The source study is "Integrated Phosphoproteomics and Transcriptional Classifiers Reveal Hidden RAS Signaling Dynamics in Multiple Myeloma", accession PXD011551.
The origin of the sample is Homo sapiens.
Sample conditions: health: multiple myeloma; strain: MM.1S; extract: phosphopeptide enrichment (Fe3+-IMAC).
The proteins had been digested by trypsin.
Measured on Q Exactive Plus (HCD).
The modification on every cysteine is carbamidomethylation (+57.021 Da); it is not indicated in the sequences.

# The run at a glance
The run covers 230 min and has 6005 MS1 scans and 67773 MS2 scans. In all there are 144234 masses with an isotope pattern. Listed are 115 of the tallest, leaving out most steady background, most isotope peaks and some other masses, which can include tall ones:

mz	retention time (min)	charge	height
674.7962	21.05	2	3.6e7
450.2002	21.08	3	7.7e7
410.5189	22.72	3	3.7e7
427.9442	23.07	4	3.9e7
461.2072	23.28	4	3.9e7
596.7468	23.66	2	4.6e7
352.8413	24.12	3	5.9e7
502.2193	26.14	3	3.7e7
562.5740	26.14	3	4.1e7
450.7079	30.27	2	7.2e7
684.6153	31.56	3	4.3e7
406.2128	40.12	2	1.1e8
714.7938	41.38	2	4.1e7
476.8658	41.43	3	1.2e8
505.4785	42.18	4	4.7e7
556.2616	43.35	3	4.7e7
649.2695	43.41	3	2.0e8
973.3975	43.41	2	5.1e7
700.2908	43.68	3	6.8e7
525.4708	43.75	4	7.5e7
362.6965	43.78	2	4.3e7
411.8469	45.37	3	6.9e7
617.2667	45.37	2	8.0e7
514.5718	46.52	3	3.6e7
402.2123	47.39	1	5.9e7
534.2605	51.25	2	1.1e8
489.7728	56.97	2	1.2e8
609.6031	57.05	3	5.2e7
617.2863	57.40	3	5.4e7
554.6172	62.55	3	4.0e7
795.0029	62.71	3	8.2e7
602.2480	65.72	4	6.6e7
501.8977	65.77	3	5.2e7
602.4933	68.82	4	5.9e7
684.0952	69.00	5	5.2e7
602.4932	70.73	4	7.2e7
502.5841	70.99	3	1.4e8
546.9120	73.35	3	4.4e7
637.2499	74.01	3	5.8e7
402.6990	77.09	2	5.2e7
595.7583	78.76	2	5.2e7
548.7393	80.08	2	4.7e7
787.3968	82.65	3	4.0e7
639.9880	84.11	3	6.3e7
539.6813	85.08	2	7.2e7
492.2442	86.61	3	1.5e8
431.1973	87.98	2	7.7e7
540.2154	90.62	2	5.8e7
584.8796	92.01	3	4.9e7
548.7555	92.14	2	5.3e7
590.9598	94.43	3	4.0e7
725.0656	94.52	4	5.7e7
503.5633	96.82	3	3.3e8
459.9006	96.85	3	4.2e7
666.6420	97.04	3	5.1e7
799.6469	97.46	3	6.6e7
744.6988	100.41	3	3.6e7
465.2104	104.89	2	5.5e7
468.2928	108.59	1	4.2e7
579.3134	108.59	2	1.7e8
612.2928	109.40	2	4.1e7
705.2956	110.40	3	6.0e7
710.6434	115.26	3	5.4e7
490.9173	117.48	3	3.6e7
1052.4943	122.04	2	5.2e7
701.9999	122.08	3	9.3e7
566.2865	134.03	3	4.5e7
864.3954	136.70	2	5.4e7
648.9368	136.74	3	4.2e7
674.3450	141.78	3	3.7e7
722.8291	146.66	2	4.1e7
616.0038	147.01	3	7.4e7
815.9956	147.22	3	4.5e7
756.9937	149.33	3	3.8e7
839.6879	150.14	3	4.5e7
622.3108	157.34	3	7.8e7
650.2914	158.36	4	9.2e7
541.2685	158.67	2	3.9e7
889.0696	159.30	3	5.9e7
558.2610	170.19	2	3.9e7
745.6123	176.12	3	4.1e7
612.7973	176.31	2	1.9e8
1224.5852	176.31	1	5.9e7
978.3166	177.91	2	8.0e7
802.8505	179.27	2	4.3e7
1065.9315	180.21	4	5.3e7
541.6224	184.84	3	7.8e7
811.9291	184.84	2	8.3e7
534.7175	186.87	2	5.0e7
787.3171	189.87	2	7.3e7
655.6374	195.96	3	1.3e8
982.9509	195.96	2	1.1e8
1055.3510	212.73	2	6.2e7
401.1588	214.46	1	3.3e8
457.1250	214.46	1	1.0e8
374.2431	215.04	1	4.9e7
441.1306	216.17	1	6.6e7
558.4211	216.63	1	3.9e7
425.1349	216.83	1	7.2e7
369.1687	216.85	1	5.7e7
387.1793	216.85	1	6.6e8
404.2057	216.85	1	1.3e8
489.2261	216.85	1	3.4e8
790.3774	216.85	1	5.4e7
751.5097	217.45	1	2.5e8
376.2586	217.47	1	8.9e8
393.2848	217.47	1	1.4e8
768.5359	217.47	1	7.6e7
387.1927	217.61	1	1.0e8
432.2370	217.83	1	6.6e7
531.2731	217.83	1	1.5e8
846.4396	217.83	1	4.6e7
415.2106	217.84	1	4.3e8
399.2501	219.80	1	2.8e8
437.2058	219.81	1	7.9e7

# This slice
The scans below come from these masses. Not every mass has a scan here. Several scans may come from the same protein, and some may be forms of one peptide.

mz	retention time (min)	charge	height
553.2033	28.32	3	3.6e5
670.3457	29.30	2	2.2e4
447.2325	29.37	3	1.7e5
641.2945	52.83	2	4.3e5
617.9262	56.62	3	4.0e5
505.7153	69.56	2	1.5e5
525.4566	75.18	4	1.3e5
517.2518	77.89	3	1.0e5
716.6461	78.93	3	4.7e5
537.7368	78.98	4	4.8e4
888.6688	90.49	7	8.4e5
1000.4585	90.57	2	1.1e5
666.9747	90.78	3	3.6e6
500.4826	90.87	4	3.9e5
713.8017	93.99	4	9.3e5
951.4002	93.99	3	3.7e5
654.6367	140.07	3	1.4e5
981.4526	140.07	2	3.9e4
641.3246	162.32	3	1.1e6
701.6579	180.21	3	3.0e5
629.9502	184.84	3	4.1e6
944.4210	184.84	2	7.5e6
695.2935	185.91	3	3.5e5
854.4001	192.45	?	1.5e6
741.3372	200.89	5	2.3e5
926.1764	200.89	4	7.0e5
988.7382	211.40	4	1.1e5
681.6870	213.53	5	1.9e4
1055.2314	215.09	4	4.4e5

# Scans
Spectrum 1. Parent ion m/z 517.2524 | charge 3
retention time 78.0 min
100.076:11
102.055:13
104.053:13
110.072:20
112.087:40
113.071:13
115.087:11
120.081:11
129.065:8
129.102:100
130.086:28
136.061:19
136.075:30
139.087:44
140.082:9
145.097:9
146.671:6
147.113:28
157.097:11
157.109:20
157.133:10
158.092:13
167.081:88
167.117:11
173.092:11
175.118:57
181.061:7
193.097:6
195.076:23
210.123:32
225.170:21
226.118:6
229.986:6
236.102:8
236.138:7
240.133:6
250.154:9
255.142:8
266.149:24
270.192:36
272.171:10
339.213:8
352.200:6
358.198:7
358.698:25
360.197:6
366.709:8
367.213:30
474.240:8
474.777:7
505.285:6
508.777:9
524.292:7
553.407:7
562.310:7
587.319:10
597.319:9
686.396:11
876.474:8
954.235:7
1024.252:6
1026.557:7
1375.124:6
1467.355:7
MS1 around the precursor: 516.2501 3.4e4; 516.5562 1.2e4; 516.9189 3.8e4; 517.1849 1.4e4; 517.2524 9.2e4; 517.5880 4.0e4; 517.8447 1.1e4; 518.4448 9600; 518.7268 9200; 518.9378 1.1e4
Interpretation: ATSS[Phospho]PPDKVLNGQR, probability 60%; or ATS[Phospho]SPPDKVLNGQR, probability 25%
The peaks do not settle the modification site.
Protein: E3 ubiquitin-protein ligase RNF168 (RNF168, Q8IYW5)
Fragment ions for the first candidate:
mz,ion
112.087,R-NH3 immonium
145.097,a2
157.109,y1-H2O
158.092,y1-NH3
173.092,b2
175.118,y1
360.197,y3
474.240,y4
505.285,y9-NH3^2+
562.310,y10^2+
587.319,y5
686.396,y6
1026.557,y9

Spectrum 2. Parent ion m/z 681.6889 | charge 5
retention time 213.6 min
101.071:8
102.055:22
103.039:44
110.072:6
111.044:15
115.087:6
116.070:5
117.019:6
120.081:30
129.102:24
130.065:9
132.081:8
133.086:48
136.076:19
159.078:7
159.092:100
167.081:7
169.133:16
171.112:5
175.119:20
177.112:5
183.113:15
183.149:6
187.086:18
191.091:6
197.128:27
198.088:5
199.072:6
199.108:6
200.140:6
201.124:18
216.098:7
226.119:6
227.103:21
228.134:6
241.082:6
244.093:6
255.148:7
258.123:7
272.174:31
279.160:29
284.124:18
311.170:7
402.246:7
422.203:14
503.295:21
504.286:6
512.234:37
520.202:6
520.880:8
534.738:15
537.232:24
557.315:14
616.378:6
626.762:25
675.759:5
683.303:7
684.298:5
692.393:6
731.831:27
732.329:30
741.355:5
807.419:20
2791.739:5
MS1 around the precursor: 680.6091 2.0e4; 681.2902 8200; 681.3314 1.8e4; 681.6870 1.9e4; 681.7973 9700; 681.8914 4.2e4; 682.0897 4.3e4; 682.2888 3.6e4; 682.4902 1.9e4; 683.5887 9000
Interpretation: VPVPEGLDLDAWINEPLS[Phospho]DS[Phospho]ES[Phospho]EDERPR, probability 45%
Protein: Isoform 5 of AP-3 complex subunit delta-1 (AP3D1, O14617-5) (or a close relative), if the peptide is right
Fragment ions:
mz,ion
102.055,E immonium
159.092,W immonium
169.133,a2
175.119,y1
197.128,b2
255.148,y2-NH3
272.174,y2
279.160,y4^2+
284.124,PEG internal
504.286,b5-H2O
512.234,PEGLD internal
557.315,y4
692.393,b7
807.419,b8

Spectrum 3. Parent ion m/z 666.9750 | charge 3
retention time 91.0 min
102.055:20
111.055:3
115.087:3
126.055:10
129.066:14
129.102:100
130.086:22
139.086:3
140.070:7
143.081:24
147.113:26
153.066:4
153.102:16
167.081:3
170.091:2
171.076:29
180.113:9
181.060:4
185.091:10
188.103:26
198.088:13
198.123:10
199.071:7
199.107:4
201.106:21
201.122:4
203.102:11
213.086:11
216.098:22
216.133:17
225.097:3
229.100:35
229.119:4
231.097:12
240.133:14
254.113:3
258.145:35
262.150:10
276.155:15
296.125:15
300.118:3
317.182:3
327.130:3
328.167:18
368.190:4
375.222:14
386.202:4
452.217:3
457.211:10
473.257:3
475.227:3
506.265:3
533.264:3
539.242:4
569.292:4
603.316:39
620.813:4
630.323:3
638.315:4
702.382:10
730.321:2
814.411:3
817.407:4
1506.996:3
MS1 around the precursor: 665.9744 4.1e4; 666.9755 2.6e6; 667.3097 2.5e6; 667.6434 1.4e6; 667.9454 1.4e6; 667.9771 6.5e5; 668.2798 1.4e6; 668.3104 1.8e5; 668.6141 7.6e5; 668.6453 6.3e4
Interpretation: NTETSKS[Phospho]PEKDVPMVEK, probability 98%
Protein: Isoform 5 of AP-3 complex subunit delta-1 (AP3D1, O14617-5) (or a close relative)
Fragment ions:
mz,ion
102.055,E immonium
129.102,y1-H2O
130.086,y1-NH3
147.113,y1
188.103,a2
198.088,b2-H2O
199.071,b2-NH3
216.098,b2
258.145,y2-H2O
276.155,y2
317.182,TSK internal
327.130,b3-H2O
328.167,VPM internal
375.222,y3
457.211,PMVE internal
473.257,y8^2+
506.265,y4
569.292,PEKDV internal
603.316,y5
620.813,y11-H3PO4^2+
702.382,y6
817.407,y7

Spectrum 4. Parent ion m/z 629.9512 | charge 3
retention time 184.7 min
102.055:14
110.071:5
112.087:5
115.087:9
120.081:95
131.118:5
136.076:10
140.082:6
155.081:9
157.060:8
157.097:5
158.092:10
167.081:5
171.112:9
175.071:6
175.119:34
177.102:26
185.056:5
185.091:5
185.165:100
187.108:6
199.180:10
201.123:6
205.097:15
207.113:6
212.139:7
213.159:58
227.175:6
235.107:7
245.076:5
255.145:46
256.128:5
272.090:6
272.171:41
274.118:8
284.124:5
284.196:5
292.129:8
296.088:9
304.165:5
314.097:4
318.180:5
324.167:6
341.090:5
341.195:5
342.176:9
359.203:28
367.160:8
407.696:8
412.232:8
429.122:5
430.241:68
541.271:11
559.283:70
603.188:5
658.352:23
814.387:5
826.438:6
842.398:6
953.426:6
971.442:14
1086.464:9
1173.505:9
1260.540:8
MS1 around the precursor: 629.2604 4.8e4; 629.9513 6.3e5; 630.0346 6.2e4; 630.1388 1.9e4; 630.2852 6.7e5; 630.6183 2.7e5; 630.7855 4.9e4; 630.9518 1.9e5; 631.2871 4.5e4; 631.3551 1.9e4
Interpretation: VLLGFSSDES[Phospho]DVEASPR, probability 95%
Protein: Inner nuclear membrane protein Man1 (LEMD3, Q9Y2U8)
Fragment ions:
mz,ion
102.055,E immonium
112.087,R-NH3 immonium
120.081,F immonium
157.060,SS-H2O internal
157.097,SP-CO internal
158.092,y1-NH3
167.081,SP-H2O internal
171.112,LG internal
175.071,SS internal
175.119,y1
177.102,GF-CO internal
185.091,SP internal
185.165,a2
199.180,LL-CO internal
205.097,GF internal
207.113,y4-NH3^2+
213.159,b2
227.175,LL internal
235.107,FS internal
245.076,DE internal
255.145,y2-NH3
256.128,ASP internal
272.171,y2
274.118,GFS-H2O internal
284.196,LLG internal
292.129,GFS internal
318.180,LGF internal
341.195,y3-H2O
342.176,y3-NH3
359.203,y3
412.232,y4-H2O
430.241,y4
541.271,y5-H2O
559.283,y5
658.352,y6
842.398,y8-H3PO4
971.442,y9-H3PO4
1086.464,y10-H3PO4
1173.505,y11-H3PO4
1260.540,y12-H3PO4

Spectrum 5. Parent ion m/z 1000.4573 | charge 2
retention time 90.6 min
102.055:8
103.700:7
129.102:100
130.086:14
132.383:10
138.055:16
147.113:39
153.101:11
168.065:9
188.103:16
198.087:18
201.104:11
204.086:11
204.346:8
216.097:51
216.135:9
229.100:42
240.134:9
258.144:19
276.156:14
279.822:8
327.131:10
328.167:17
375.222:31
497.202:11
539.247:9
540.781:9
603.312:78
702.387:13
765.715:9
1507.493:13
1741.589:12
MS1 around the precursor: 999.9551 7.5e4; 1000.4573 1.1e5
Interpretation: NTETSKS[Phospho]PEKDVPMVEK isolated at M+1, probability 75%; or NTETS[Phospho]KSPEKDVPMVEK isolated at M+1, probability 10%
The peaks do not settle the modification site.
Protein: Isoform 5 of AP-3 complex subunit delta-1 (AP3D1, O14617-5) (or a close relative)
Fragment ions for the first candidate:
mz,ion
102.055,E immonium
129.102,y1-H2O
130.086,y1-NH3
147.113,y1
188.103,a2
198.087,b2-H2O
201.104,PM-CO internal
216.097,b2
216.135,SK internal
229.100,PM internal
258.144,y2-H2O
276.156,y2
327.131,b3-H2O
328.167,VPM internal
375.222,y3
603.312,y5
702.387,y6

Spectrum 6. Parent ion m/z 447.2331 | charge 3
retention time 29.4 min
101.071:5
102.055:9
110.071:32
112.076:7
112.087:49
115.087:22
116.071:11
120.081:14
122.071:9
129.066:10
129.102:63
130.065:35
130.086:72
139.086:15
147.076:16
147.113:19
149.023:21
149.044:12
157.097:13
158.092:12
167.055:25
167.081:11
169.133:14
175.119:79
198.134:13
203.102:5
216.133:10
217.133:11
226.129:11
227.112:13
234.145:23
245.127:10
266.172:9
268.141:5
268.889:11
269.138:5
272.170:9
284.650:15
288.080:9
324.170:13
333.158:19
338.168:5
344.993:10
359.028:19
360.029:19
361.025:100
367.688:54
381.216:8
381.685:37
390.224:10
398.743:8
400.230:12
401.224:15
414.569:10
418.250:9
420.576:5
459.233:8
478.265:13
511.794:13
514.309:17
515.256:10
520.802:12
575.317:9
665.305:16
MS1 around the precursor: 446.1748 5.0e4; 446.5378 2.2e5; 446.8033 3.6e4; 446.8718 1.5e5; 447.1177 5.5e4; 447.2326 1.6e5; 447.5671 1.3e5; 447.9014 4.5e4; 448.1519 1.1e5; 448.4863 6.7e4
Interpretation: TTSRS[Phospho]PVLSRR, probability 85%; or TTS[Phospho]RSPVLSRR, probability 5%
The peaks do not settle the modification site.
Protein: Mitogen-activated protein kinase kinase kinase kinase 4 (MAP4K4, O95819)
Fragment ions for the first candidate:
mz,ion
112.087,R-NH3 immonium
158.092,y1-NH3
175.119,y1
203.102,b2
266.172,y4^2+
398.743,y7-H3PO4^2+
401.224,y3-NH3
414.569,prec-H3PO4^3+
418.250,y3
514.309,y4-NH3
515.256,b5-H3PO4

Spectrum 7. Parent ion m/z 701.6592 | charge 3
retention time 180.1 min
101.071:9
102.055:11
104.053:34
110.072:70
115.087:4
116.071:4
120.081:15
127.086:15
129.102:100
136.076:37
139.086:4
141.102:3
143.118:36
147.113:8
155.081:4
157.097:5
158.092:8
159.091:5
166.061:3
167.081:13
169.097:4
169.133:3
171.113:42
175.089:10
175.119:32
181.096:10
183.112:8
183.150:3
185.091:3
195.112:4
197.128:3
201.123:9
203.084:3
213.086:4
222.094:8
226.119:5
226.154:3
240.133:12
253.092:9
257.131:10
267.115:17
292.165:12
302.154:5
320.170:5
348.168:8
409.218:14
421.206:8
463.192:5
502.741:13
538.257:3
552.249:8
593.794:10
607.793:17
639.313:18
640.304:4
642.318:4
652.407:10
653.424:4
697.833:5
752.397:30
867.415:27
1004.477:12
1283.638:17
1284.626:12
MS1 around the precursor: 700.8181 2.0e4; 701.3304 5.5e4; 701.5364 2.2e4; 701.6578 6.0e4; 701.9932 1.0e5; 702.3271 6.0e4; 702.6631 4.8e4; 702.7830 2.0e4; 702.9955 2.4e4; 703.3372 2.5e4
Interpretation: VAMYKEPS[Phospho]LHDLTEFSR, probability 99%
Protein: Fibroblast growth factor 13 (FGF13, Q92913)
Fragment ions:
mz,ion
102.055,E immonium
104.053,M immonium
110.072,H immonium
120.081,F immonium
136.076,Y immonium
143.118,a2
158.092,y1-NH3
171.113,b2
175.089,AM-CO internal
175.119,y1
203.084,AM internal
253.092,HD internal
292.165,YK internal
302.154,b3
409.218,y3
421.206,YKE internal
502.741,y8^2+
538.257,y4
552.249,MYKE internal
593.794,y10-H3PO4^2+
639.313,y5
642.318,y11-H3PO4^2+
752.397,y6
867.415,y7
1004.477,y8
1283.638,y11-H3PO4

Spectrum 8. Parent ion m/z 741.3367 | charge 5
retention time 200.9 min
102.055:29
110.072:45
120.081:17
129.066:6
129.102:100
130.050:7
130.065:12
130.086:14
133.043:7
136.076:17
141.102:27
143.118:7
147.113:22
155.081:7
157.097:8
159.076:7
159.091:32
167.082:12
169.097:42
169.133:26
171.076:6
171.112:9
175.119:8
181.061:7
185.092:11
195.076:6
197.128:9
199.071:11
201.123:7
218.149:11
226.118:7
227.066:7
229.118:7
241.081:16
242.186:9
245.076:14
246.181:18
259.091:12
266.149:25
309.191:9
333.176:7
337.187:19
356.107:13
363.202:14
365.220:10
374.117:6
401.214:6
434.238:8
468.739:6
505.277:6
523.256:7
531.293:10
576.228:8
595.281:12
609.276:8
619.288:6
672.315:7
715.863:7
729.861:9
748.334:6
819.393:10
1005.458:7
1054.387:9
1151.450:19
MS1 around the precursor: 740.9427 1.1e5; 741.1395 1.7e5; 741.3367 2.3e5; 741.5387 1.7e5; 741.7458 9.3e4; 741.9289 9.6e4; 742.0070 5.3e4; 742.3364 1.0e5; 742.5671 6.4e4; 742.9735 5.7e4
Interpretation: KAEDLDFWLSTT[Phospho]PPPAPAPAPAPVPSTDECEDAK isolated at M+2, probability 30%; or KAEDLDFWLS[Phospho]TTPPPAPAPAPAPVPSTDECEDAK isolated at M+2, probability 20%; or KAEDLDFWLST[Phospho]TPPPAPAPAPAPVPSTDECEDAK isolated at M+2, probability 10%
The peaks do not settle the modification site.
Protein: a variant or close relative of Isoform 5 of AP-3 complex subunit delta-1 (AP3D1, O14617-5), if the peptide is right
Fragment ions for the first candidate:
mz,ion
102.055,E immonium
120.081,F immonium
129.102,y1-H2O
130.086,y1-NH3
133.043,C(cam) immonium
147.113,y1
159.091,W immonium
201.123,y2-NH3
218.149,y2
333.176,y3
576.228,y10^2+
672.315,b6
819.393,b7
1005.458,b8
1054.387,y9
1151.450,y10

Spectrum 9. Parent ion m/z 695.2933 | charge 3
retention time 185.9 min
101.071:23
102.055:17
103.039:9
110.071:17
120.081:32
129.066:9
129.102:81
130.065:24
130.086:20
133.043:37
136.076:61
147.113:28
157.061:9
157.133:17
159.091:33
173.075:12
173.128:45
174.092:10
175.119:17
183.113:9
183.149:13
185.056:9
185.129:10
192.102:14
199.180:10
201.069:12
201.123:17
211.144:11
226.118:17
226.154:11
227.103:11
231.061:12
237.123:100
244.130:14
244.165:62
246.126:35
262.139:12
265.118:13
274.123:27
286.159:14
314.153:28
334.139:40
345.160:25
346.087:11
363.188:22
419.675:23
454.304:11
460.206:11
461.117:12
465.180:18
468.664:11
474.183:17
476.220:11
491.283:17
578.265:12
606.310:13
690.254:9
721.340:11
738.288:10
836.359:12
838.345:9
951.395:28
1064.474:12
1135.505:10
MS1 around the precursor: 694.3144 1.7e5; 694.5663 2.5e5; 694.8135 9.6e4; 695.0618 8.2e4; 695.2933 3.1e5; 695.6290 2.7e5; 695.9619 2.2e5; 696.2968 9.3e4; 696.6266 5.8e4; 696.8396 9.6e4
Interpretation: TYS[Phospho]MICLAIDDDDKTDK, probability 95%
Protein: Rhophilin-2 (RHPN2, Q8IUC4)
Fragment ions:
mz,ion
129.102,y1-H2O
130.086,y1-NH3
133.043,C(cam) immonium
136.076,Y immonium
147.113,y1
237.123,a2
244.130,y2-H2O
262.139,y2
265.118,b2
334.139,b3-H3PO4
345.160,CLA internal
346.087,DDD internal
363.188,y3
460.206,DDKT internal
461.117,DDDD internal
465.180,b4-H3PO4
474.183,DDDK internal
491.283,y4
578.265,b5-H3PO4
606.310,y5
721.340,y6
738.288,b6-H3PO4
836.359,y7
951.395,y8
1064.474,y9
1135.505,y10

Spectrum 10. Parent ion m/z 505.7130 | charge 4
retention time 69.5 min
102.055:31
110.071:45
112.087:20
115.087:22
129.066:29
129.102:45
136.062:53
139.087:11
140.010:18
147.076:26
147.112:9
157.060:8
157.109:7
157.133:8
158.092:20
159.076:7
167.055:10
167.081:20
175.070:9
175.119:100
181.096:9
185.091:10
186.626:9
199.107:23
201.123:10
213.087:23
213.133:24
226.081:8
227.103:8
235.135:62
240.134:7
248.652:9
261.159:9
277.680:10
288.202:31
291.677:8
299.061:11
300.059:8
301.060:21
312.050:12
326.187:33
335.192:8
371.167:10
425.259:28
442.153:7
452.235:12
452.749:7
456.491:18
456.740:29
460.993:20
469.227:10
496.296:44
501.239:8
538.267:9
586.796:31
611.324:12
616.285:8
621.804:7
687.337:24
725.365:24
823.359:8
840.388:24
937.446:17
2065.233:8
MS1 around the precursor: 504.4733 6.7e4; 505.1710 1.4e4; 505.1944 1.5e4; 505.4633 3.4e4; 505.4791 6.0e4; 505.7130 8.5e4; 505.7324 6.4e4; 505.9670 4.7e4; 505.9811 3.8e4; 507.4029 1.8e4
Interpretation: SSSPCRT[Phospho]PEPDNDAHLR isolated at M+1, probability 45%; or SSS[Phospho]PCRTPEPDNDAHLR isolated at M+1, probability 40%
The peaks do not settle the modification site.
Protein: Ubiquitin carboxyl-terminal hydrolase 20 (USP20, Q9Y2K6)
Fragment ions for the first candidate:
mz,ion
102.055,E immonium
110.071,H immonium
112.087,R-NH3 immonium
147.076,a2
157.060,b2-H2O
157.109,y1-H2O
158.092,y1-NH3
175.070,b2
175.119,y1
213.133,y3^2+
248.652,y4^2+
288.202,y2
425.259,y3
442.153,PDND internal
469.227,y8^2+
496.296,y4
611.324,y5
725.365,y6
823.359,y7-NH3
840.388,y7
937.446,y8

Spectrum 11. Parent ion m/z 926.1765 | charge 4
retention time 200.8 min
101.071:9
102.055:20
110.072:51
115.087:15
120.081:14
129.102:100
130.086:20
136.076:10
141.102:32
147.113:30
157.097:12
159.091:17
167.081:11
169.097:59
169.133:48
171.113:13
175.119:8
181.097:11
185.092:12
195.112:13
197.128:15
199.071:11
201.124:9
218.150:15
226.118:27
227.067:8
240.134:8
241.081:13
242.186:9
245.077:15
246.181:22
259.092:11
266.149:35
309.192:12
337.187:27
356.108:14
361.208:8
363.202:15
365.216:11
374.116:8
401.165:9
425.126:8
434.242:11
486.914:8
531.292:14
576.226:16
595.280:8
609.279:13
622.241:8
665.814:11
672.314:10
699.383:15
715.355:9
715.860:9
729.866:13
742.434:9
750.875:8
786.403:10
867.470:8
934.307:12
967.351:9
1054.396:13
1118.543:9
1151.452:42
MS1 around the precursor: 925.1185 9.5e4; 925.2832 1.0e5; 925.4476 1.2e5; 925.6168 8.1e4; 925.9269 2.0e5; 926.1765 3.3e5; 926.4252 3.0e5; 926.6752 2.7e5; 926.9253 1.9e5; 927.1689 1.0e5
Interpretation: KAEDLDFWLSTT[Phospho]PPPAPAPAPAPVPSTDECEDAK isolated at M+1, probability 35%; or KAEDLDFWLS[Phospho]TTPPPAPAPAPAPVPSTDECEDAK isolated at M+1, probability 15%; or KAEDLDFWLST[Phospho]TPPPAPAPAPAPVPSTDECEDAK isolated at M+1, probability 10%
The peaks do not settle the modification site.
Protein: a variant or close relative of Isoform 5 of AP-3 complex subunit delta-1 (AP3D1, O14617-5), if the peptide is right
Fragment ions for the first candidate:
mz,ion
102.055,E immonium
120.081,F immonium
129.102,y1-H2O
130.086,y1-NH3
147.113,y1
159.091,W immonium
201.124,y2-NH3
218.150,y2
576.226,y10^2+
622.241,y5
672.314,b6
967.351,y8
1054.396,y9
1118.543,b9
1151.452,y10

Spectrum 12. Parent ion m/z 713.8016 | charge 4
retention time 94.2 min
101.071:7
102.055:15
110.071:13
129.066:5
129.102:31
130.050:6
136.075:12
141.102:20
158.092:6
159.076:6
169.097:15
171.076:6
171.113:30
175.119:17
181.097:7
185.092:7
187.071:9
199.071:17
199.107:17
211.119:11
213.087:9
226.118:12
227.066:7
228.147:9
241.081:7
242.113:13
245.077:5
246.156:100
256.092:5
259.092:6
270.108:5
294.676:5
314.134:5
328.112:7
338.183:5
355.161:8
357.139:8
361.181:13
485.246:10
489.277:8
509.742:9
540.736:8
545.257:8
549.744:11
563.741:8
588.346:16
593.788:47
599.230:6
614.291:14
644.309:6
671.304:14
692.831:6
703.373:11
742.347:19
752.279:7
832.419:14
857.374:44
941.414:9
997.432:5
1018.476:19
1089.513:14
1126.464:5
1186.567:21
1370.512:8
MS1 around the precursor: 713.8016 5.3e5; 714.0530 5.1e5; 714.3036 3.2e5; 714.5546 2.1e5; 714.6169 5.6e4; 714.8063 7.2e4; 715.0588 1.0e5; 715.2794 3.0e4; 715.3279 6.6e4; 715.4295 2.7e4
Interpretation: ARQEEGADAS[Phospho]EEDPTPAGEEDVKDAR, probability 99%
Protein: Glutamate-rich protein 1 (ERICH1, Q86X53)
Fragment ions:
mz,ion
101.071,Q immonium
102.055,E immonium
129.066,GA internal
141.102,PA-CO internal
158.092,y1-NH3
159.076,EG-CO internal
169.097,PA internal
171.113,PT-CO internal
175.119,y1
181.097,y3^2+
185.092,DP-CO internal
187.071,EG internal
199.107,PT internal
211.119,b2-NH3
213.087,DP internal
226.118,PAG internal
227.066,ED-H2O internal
228.147,b2
241.081,EE-H2O internal
245.077,ED internal
246.156,y2
259.092,EE internal
294.676,y5^2+
314.134,DPT internal
355.161,PAGE internal
361.181,y3
485.246,b4
489.277,y4
509.742,y9^2+
545.257,y10^2+
563.741,b11-H3PO4^2+
588.346,y5
593.788,y11^2+
599.230,PAGEED internal
614.291,b5
644.309,y12^2+
671.304,b6
692.831,y13^2+
703.373,y6
742.347,b7
832.419,y7
857.374,b8
997.432,b10-H3PO4
1018.476,y9
1089.513,y10
1126.464,b11-H3PO4
1186.567,y11

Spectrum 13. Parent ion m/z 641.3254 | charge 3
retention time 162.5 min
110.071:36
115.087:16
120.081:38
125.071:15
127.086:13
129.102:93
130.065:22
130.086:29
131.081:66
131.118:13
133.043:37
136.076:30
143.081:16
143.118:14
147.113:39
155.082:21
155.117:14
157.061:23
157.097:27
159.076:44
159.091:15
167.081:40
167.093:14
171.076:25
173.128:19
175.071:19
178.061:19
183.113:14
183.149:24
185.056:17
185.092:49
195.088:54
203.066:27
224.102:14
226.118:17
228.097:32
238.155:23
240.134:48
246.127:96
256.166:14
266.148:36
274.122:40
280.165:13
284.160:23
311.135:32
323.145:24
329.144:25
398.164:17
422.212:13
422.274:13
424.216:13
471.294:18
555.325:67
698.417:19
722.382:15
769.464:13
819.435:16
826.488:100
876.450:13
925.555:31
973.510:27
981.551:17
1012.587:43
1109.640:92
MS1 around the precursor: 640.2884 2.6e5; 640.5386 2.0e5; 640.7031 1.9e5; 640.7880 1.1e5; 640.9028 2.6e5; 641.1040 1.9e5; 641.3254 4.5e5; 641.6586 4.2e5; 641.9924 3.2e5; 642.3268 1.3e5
Interpretation: SAS[Phospho]TLCLPSVGAARPQVK, probability 70%; or SAST[Phospho]LCLPSVGAARPQVK, probability 25%
The peaks do not settle the modification site.
Protein: Rhophilin-2 (RHPN2, Q8IUC4) (or a close relative)
Fragment ions for the first candidate:
mz,ion
129.102,y1-H2O
130.086,y1-NH3
131.081,a2
133.043,C(cam) immonium
147.113,y1
159.076,b2
228.097,b3-H3PO4
266.148,PSV-H2O internal
284.160,PSV internal
329.144,b4-H3PO4
471.294,y4
555.325,y11^2+
769.464,y7
826.488,y8
925.555,y9
1012.587,y10
1109.640,y11

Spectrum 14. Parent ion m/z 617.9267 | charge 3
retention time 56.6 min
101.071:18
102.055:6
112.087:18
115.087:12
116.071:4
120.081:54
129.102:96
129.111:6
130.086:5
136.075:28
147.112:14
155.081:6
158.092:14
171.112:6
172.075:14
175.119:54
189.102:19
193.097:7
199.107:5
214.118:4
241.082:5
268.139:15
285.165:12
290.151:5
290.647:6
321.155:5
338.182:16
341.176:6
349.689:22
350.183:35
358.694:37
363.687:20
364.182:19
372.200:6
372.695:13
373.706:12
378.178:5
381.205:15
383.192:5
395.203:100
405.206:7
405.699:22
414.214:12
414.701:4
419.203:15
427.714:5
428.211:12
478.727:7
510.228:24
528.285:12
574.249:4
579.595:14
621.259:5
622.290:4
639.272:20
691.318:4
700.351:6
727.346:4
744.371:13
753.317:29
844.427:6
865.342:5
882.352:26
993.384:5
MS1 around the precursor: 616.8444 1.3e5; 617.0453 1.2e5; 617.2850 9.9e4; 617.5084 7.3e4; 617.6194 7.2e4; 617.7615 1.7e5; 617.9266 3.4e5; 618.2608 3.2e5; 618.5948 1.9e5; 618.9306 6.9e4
Interpretation: QRKDS[Phospho]FQENEDGYR, probability 99%
Protein: Terminal uridylyltransferase 7 (TUT7, Q5VYS8)
Fragment ions:
mz,ion
101.071,a1
102.055,E immonium
112.087,R-NH3 immonium
120.081,F immonium
136.075,Y immonium
158.092,y1-NH3
175.119,y1
268.139,b2-NH3
285.165,b2
321.155,y2-NH3
338.182,y2
372.695,b6-H3PO4^2+
378.178,y3-NH3
395.203,y3
510.228,y4
528.285,b4
621.259,y5-H2O
639.272,y5
744.371,b6-H3PO4
753.317,y6
865.342,y7-NH3
882.352,y7
993.384,y8-NH3

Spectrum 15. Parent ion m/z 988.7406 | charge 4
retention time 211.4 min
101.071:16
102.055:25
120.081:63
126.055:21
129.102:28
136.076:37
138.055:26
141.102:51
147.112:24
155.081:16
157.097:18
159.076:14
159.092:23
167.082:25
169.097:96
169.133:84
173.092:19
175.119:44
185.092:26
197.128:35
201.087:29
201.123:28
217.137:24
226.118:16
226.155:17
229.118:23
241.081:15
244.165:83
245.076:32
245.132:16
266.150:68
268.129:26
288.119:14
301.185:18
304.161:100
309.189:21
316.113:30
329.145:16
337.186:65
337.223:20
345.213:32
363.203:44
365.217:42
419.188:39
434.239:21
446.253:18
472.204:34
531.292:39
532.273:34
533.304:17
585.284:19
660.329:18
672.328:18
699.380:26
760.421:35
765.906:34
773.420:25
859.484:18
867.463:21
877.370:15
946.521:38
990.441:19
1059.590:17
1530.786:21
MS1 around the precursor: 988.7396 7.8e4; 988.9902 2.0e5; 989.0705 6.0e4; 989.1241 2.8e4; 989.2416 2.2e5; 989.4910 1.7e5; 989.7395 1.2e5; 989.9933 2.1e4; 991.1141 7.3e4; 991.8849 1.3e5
Interpretation: AEDLDFWLSTT[Phospho]PPPAPAPAPAPVPSTGELSVNTVTTPK, probability 55%; or AEDLDFWLS[Phospho]TTPPPAPAPAPAPVPSTGELSVNTVTTPK, probability 20%; or AEDLDFWLST[Phospho]TPPPAPAPAPAPVPSTGELSVNTVTTPK, probability 15%
The peaks do not settle the modification site.
Protein: Isoform 5 of AP-3 complex subunit delta-1 (AP3D1, O14617-5)
Fragment ions for the first candidate:
mz,ion
102.055,E immonium
120.081,F immonium
129.102,y1-H2O
147.112,y1
159.092,W immonium
173.092,a2
201.087,b2
226.155,y2-H2O
244.165,y2
266.150,PPA internal
288.119,a3
316.113,b3
337.186,PAPA internal
345.213,y3
363.203,PPPA internal
365.217,PAPV internal
434.239,PPAPA internal
446.253,y4
472.204,PSTGE internal
531.292,PPPAPA internal
533.304,PAPAPV internal
585.284,PSTGEL internal
760.421,y7
765.906,y15^2+
859.484,y8
877.370,b7
946.521,y9
990.441,b8
1059.590,y10
1530.786,y15

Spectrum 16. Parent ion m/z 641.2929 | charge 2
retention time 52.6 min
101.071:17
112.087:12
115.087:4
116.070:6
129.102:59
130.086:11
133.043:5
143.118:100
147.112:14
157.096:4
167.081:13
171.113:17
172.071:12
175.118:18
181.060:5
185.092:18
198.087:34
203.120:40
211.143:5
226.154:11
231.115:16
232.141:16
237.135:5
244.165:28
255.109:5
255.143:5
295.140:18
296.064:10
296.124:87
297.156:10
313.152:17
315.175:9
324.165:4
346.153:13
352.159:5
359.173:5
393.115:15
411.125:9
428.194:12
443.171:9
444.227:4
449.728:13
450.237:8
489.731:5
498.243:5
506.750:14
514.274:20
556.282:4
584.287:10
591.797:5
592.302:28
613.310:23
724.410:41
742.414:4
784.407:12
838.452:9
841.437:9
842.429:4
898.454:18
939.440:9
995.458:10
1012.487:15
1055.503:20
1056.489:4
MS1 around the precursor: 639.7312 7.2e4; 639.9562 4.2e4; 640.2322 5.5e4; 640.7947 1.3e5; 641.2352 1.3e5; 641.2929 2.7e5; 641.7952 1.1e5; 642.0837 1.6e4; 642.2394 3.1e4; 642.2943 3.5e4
Interpretation: KGCNPLAQT[Phospho]GR, probability 99%
Protein: Rhophilin-2 (RHPN2, Q8IUC4)
Fragment ions:
mz,ion
101.071,Q immonium
112.087,R-NH3 immonium
133.043,C(cam) immonium
175.118,y1
232.141,y2
315.175,y3-H3PO4
346.153,b3
443.171,b4-NH3
514.274,y5-H3PO4
592.302,prec-H3PO4^2+
724.410,y7-H3PO4
838.452,y8-H3PO4
1055.503,y10-H3PO4

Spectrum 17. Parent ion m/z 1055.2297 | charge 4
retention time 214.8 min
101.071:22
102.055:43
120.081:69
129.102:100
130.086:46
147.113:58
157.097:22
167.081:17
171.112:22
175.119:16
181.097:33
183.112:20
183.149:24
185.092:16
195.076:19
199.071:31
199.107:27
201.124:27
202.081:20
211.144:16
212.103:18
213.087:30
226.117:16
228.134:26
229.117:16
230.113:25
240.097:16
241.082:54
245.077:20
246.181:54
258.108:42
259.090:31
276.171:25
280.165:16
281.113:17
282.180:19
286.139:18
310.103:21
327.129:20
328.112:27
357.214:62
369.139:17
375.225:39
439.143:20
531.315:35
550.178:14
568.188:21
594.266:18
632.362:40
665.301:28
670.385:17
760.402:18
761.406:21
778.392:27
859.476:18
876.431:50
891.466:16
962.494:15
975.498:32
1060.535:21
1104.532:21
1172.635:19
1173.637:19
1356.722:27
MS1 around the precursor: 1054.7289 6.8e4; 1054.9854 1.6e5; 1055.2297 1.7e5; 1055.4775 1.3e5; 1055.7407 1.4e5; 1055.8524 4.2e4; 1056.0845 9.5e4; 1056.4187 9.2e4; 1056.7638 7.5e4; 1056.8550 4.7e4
Interpretation: not identified

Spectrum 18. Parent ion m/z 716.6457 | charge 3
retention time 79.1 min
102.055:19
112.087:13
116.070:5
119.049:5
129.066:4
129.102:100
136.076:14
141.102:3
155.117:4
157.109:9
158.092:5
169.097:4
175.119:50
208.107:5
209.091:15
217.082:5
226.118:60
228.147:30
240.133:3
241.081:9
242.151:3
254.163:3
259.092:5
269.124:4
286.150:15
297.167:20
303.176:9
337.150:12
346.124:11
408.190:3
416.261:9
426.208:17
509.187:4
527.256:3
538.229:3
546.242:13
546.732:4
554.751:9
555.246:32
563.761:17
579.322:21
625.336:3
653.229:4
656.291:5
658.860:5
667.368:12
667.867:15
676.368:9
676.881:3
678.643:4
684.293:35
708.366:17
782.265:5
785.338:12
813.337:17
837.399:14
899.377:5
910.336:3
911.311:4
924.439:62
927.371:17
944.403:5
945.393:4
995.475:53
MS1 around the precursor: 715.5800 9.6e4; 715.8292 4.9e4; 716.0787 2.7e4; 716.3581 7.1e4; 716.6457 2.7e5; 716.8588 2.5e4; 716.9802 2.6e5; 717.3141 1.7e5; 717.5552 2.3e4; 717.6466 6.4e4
Interpretation: RAS[Phospho]EEEENKASEEYIQR, probability 99%
Protein: E3 ubiquitin-protein ligase RNF168 (RNF168, Q8IYW5)
Fragment ions:
mz,ion
102.055,E immonium
112.087,R-NH3 immonium
136.076,Y immonium
157.109,y1-H2O
158.092,y1-NH3
175.119,y1
217.082,SE internal
228.147,b2
241.081,EE-H2O internal
242.151,IQ internal
259.092,EE internal
286.150,y2-NH3
297.167,b3-H3PO4
303.176,y2
346.124,SEE internal
416.261,y3
426.208,b4-H3PO4
509.187,SEEY internal
555.246,b5-H3PO4
563.761,b10-H3PO4^2+
579.322,y4
653.229,b5
684.293,b6-H3PO4
708.366,y5
782.265,b6
813.337,b7-H3PO4
837.399,y6
911.311,b7
924.439,y7
927.371,b8-H3PO4
995.475,y8

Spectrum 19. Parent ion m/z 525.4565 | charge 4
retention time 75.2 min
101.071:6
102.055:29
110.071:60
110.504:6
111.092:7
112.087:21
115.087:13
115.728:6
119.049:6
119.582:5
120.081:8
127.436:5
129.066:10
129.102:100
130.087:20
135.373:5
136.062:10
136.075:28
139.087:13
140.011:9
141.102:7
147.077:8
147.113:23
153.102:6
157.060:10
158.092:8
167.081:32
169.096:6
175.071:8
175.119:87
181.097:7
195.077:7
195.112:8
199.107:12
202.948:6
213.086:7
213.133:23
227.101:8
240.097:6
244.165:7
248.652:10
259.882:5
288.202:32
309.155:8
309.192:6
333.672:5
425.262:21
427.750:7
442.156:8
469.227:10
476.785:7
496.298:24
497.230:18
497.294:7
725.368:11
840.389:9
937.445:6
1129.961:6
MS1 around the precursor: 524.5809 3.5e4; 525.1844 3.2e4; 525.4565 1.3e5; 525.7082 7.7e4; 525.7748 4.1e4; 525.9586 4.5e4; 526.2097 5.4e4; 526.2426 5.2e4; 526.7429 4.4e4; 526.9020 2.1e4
Interpretation: SSS[Phospho]PCRT[Phospho]PEPDNDAHLR, probability 70%; or SS[Phospho]S[Phospho]PCRTPEPDNDAHLR, probability 10%; or S[Phospho]SS[Phospho]PCRTPEPDNDAHLR, probability 5%; or SS[Phospho]SPCRT[Phospho]PEPDNDAHLR, probability 5%
The peaks do not settle the modification site.
Protein: Ubiquitin carboxyl-terminal hydrolase 20 (USP20, Q9Y2K6)
Fragment ions for the first candidate:
mz,ion
102.055,E immonium
110.071,H immonium
112.087,R-NH3 immonium
147.077,a2
157.060,b2-H2O
158.092,y1-NH3
175.071,b2
175.119,y1
213.133,y3^2+
248.652,y4^2+
288.202,y2
425.262,y3
442.156,PDND internal
469.227,y8^2+
496.298,y4
725.368,y6
840.389,y7
937.445,y8

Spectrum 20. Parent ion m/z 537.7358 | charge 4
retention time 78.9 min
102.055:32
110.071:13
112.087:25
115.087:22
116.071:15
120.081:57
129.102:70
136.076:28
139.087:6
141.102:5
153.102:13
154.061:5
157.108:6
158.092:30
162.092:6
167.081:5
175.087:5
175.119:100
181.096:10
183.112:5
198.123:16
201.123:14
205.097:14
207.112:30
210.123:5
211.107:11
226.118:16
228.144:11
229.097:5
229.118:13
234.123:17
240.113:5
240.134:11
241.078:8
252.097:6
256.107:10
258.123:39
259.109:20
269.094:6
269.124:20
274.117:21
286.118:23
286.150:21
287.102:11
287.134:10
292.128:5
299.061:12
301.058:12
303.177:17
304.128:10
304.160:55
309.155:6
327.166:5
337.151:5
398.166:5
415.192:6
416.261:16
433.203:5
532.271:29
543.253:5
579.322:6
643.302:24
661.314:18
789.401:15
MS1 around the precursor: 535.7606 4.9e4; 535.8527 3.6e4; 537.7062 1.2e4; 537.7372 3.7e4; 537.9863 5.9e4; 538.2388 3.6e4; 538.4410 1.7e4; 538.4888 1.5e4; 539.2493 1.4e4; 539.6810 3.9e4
The same neutral mass as scan 18, in a different charge state and at about the same time. A modification may sit on another residue here, which would move the fragments between the two sites. The peaks in common include that scan's b2, y1, y2, y3 and y4.
Interpretation: RASEEEENKAS[Phospho]EEYIQR, probability 65%; or RAS[Phospho]EEEENKASEEYIQR, probability 20%
The peaks do not settle the modification site.
Protein: E3 ubiquitin-protein ligase RNF168 (RNF168, Q8IYW5)
Fragment ions for the first candidate:
mz,ion
102.055,E immonium
112.087,R-NH3 immonium
136.076,Y immonium
157.108,y1-H2O
158.092,b3^2+
175.119,y1
228.144,b2
286.150,y2-NH3
287.134,b5^2+
303.177,y2
416.261,y3
579.322,y4

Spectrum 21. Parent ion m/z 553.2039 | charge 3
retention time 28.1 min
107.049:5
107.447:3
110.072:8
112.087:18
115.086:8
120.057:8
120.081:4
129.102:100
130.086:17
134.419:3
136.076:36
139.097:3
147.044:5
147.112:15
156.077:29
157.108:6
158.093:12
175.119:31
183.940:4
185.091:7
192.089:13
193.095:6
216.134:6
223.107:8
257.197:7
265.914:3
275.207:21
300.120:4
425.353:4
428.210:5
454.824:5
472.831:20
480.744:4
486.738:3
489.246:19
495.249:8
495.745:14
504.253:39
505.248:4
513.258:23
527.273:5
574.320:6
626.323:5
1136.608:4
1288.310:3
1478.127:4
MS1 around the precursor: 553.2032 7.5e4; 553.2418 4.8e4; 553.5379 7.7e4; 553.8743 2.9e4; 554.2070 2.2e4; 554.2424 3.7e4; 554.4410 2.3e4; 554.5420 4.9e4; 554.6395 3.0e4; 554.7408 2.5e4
Interpretation: unassigned

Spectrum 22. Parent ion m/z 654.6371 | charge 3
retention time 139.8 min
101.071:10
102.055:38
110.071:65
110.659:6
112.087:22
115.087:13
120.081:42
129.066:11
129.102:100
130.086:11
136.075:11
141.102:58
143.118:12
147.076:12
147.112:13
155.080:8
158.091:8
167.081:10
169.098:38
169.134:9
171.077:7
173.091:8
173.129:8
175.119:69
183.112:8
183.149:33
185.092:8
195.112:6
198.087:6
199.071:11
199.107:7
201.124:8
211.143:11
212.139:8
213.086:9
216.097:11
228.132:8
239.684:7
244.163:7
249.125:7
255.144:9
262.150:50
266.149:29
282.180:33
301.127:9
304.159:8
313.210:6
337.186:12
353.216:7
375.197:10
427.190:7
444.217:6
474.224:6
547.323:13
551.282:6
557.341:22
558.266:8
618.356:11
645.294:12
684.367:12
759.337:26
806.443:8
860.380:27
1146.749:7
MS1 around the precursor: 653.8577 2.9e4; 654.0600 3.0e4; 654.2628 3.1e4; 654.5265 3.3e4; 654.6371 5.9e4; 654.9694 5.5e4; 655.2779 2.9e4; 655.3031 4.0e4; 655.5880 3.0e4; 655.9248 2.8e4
Interpretation: APPAPLAASEVTNSNS[Phospho]AER, probability 95%; or APPAPLAASEVTNS[Phospho]NSAER, probability 5%
The peaks do not settle the modification site.
Protein: Inner nuclear membrane protein Man1 (LEMD3, Q9Y2U8)
Fragment ions for the first candidate:
mz,ion
102.055,E immonium
112.087,R-NH3 immonium
141.102,a2
158.091,y1-NH3
169.098,b2
175.119,y1
266.149,b3
282.180,APL internal
304.159,y2
337.186,b4
353.216,APLA internal
375.197,y3
444.217,y4-H3PO4
547.323,b6
558.266,y5-H3PO4
618.356,b7
645.294,y6-H3PO4
759.337,y7-H3PO4
860.380,y8-H3PO4

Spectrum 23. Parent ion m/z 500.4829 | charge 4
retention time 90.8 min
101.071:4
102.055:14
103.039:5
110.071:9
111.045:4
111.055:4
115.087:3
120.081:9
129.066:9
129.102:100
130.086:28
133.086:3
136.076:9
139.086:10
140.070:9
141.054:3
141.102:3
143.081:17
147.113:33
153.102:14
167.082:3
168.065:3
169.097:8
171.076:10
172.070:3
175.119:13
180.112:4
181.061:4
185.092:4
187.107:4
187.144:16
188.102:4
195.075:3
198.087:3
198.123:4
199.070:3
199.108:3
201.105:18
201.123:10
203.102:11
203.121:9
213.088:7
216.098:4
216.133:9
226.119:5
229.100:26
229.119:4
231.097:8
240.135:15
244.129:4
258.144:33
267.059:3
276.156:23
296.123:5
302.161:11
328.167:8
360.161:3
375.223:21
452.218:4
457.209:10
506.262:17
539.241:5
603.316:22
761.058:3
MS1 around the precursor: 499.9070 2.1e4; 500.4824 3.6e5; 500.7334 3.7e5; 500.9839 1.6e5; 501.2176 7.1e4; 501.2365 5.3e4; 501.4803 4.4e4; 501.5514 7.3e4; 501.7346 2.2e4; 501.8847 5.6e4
Same neutral mass as scan 3, at another charge and at about the same time. Recurring here: scan 3's b2, y1, y2, y3, y4 and y5.
Interpretation: NTETSKS[Phospho]PEKDVPMVEK, probability 60%; or NTETS[Phospho]KSPEKDVPMVEK, probability 15%; or NTET[Phospho]SKSPEKDVPMVEK, probability 10%
The peaks do not settle the modification site.
Protein: Isoform 5 of AP-3 complex subunit delta-1 (AP3D1, O14617-5) (or a close relative)
Fragment ions for the first candidate:
mz,ion
102.055,E immonium
129.102,y1-H2O
130.086,y1-NH3
147.113,y1
188.102,a2
198.087,b2-H2O
199.070,b2-NH3
216.098,b2
258.144,y2-H2O
276.156,y2
302.161,y5^2+
328.167,VPM internal
360.161,MVE internal
375.223,y3
457.209,PMVE internal
506.262,y4
603.316,y5

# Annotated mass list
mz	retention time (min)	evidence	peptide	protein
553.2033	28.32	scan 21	not assigned	-
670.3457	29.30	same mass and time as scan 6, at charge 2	TTSRS[Phospho]PVLSRR (site uncertain)	MAP4K4
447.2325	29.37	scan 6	TTSRS[Phospho]PVLSRR (site uncertain)	MAP4K4
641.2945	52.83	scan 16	KGCNPLAQT[Phospho]GR	RHPN2
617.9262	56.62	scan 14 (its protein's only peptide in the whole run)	QRKDS[Phospho]FQENEDGYR	TUT7 (rests on one peptide)
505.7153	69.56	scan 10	SSSPCRT[Phospho]PEPDNDAHLR isolated at M+1 (site uncertain)	USP20
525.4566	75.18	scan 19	SSS[Phospho]PCRT[Phospho]PEPDNDAHLR (site uncertain)	USP20
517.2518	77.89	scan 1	ATSS[Phospho]PPDKVLNGQR (site uncertain)	RNF168
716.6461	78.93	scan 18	RAS[Phospho]EEEENKASEEYIQR	RNF168
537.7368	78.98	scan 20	RASEEEENKAS[Phospho]EEYIQR (site uncertain)	RNF168
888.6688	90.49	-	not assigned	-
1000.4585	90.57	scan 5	NTETSKS[Phospho]PEKDVPMVEK isolated at M+1 (site uncertain)	AP3D1 (or a close relative)
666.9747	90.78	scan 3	NTETSKS[Phospho]PEKDVPMVEK	AP3D1 (or a close relative)
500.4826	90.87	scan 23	NTETSKS[Phospho]PEKDVPMVEK (site uncertain)	AP3D1 (or a close relative)
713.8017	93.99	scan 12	ARQEEGADAS[Phospho]EEDPTPAGEEDVKDAR	ERICH1
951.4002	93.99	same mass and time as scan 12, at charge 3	ARQEEGADAS[Phospho]EEDPTPAGEEDVKDAR	ERICH1
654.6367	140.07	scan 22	APPAPLAASEVTNSNS[Phospho]AER (site uncertain)	LEMD3
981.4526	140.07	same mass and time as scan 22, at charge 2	APPAPLAASEVTNSNS[Phospho]AER (site uncertain)	LEMD3
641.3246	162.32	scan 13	SAS[Phospho]TLCLPSVGAARPQVK (site uncertain)	RHPN2 (or a close relative)
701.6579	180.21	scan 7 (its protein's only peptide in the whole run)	VAMYKEPS[Phospho]LHDLTEFSR	FGF13 (rests on one peptide)
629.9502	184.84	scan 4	VLLGFSSDES[Phospho]DVEASPR	LEMD3
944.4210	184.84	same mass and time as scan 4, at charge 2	VLLGFSSDES[Phospho]DVEASPR	LEMD3
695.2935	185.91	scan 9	TYS[Phospho]MICLAIDDDDKTDK	RHPN2
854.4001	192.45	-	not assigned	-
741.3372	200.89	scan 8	KAEDLDFWLSTT[Phospho]PPPAPAPAPAPVPSTDECEDAK isolated at M+2 (only a guess)	a variant or close relative of AP3D1, if the peptide is right
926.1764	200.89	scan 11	KAEDLDFWLSTT[Phospho]PPPAPAPAPAPVPSTDECEDAK isolated at M+1 (only a guess)	a variant or close relative of AP3D1, if the peptide is right
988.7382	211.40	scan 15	AEDLDFWLSTT[Phospho]PPPAPAPAPAPVPSTGELSVNTVTTPK (site uncertain)	AP3D1
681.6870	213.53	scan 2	VPVPEGLDLDAWINEPLS[Phospho]DS[Phospho]ES[Phospho]EDERPR (only a guess)	AP3D1 (or a close relative), if the peptide is right
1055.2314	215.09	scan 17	not assigned	-

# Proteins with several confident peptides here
- Scans 1, 18 and 20: 2 peptides of E3 ubiquitin-protein ligase RNF168 (RNF168, Q8IYW5). These scans cover residues 132-148 and 478-491 of its 571 residues.
- Scans 3, 5, 15 and 23: 2 peptides of Isoform 5 of AP-3 complex subunit delta-1 (AP3D1, O14617-5). These scans cover residues 823-839 and 868-905 of its 1215 residues. 1 of the peptides could also come from a close relative. Scans 2, 8 and 11 may belong here too.
- Scans 4 and 22: 2 peptides of Inner nuclear membrane protein Man1 (LEMD3, Q9Y2U8). These scans cover residues 135-151 and 172-190 of its 911 residues.
- Scans 9, 13 and 16: 3 peptides of Rhophilin-2 (RHPN2, Q8IUC4). These scans cover residues 23-33, 614-630 and 652-669 of its 686 residues. 1 of the peptides could also come from a close relative.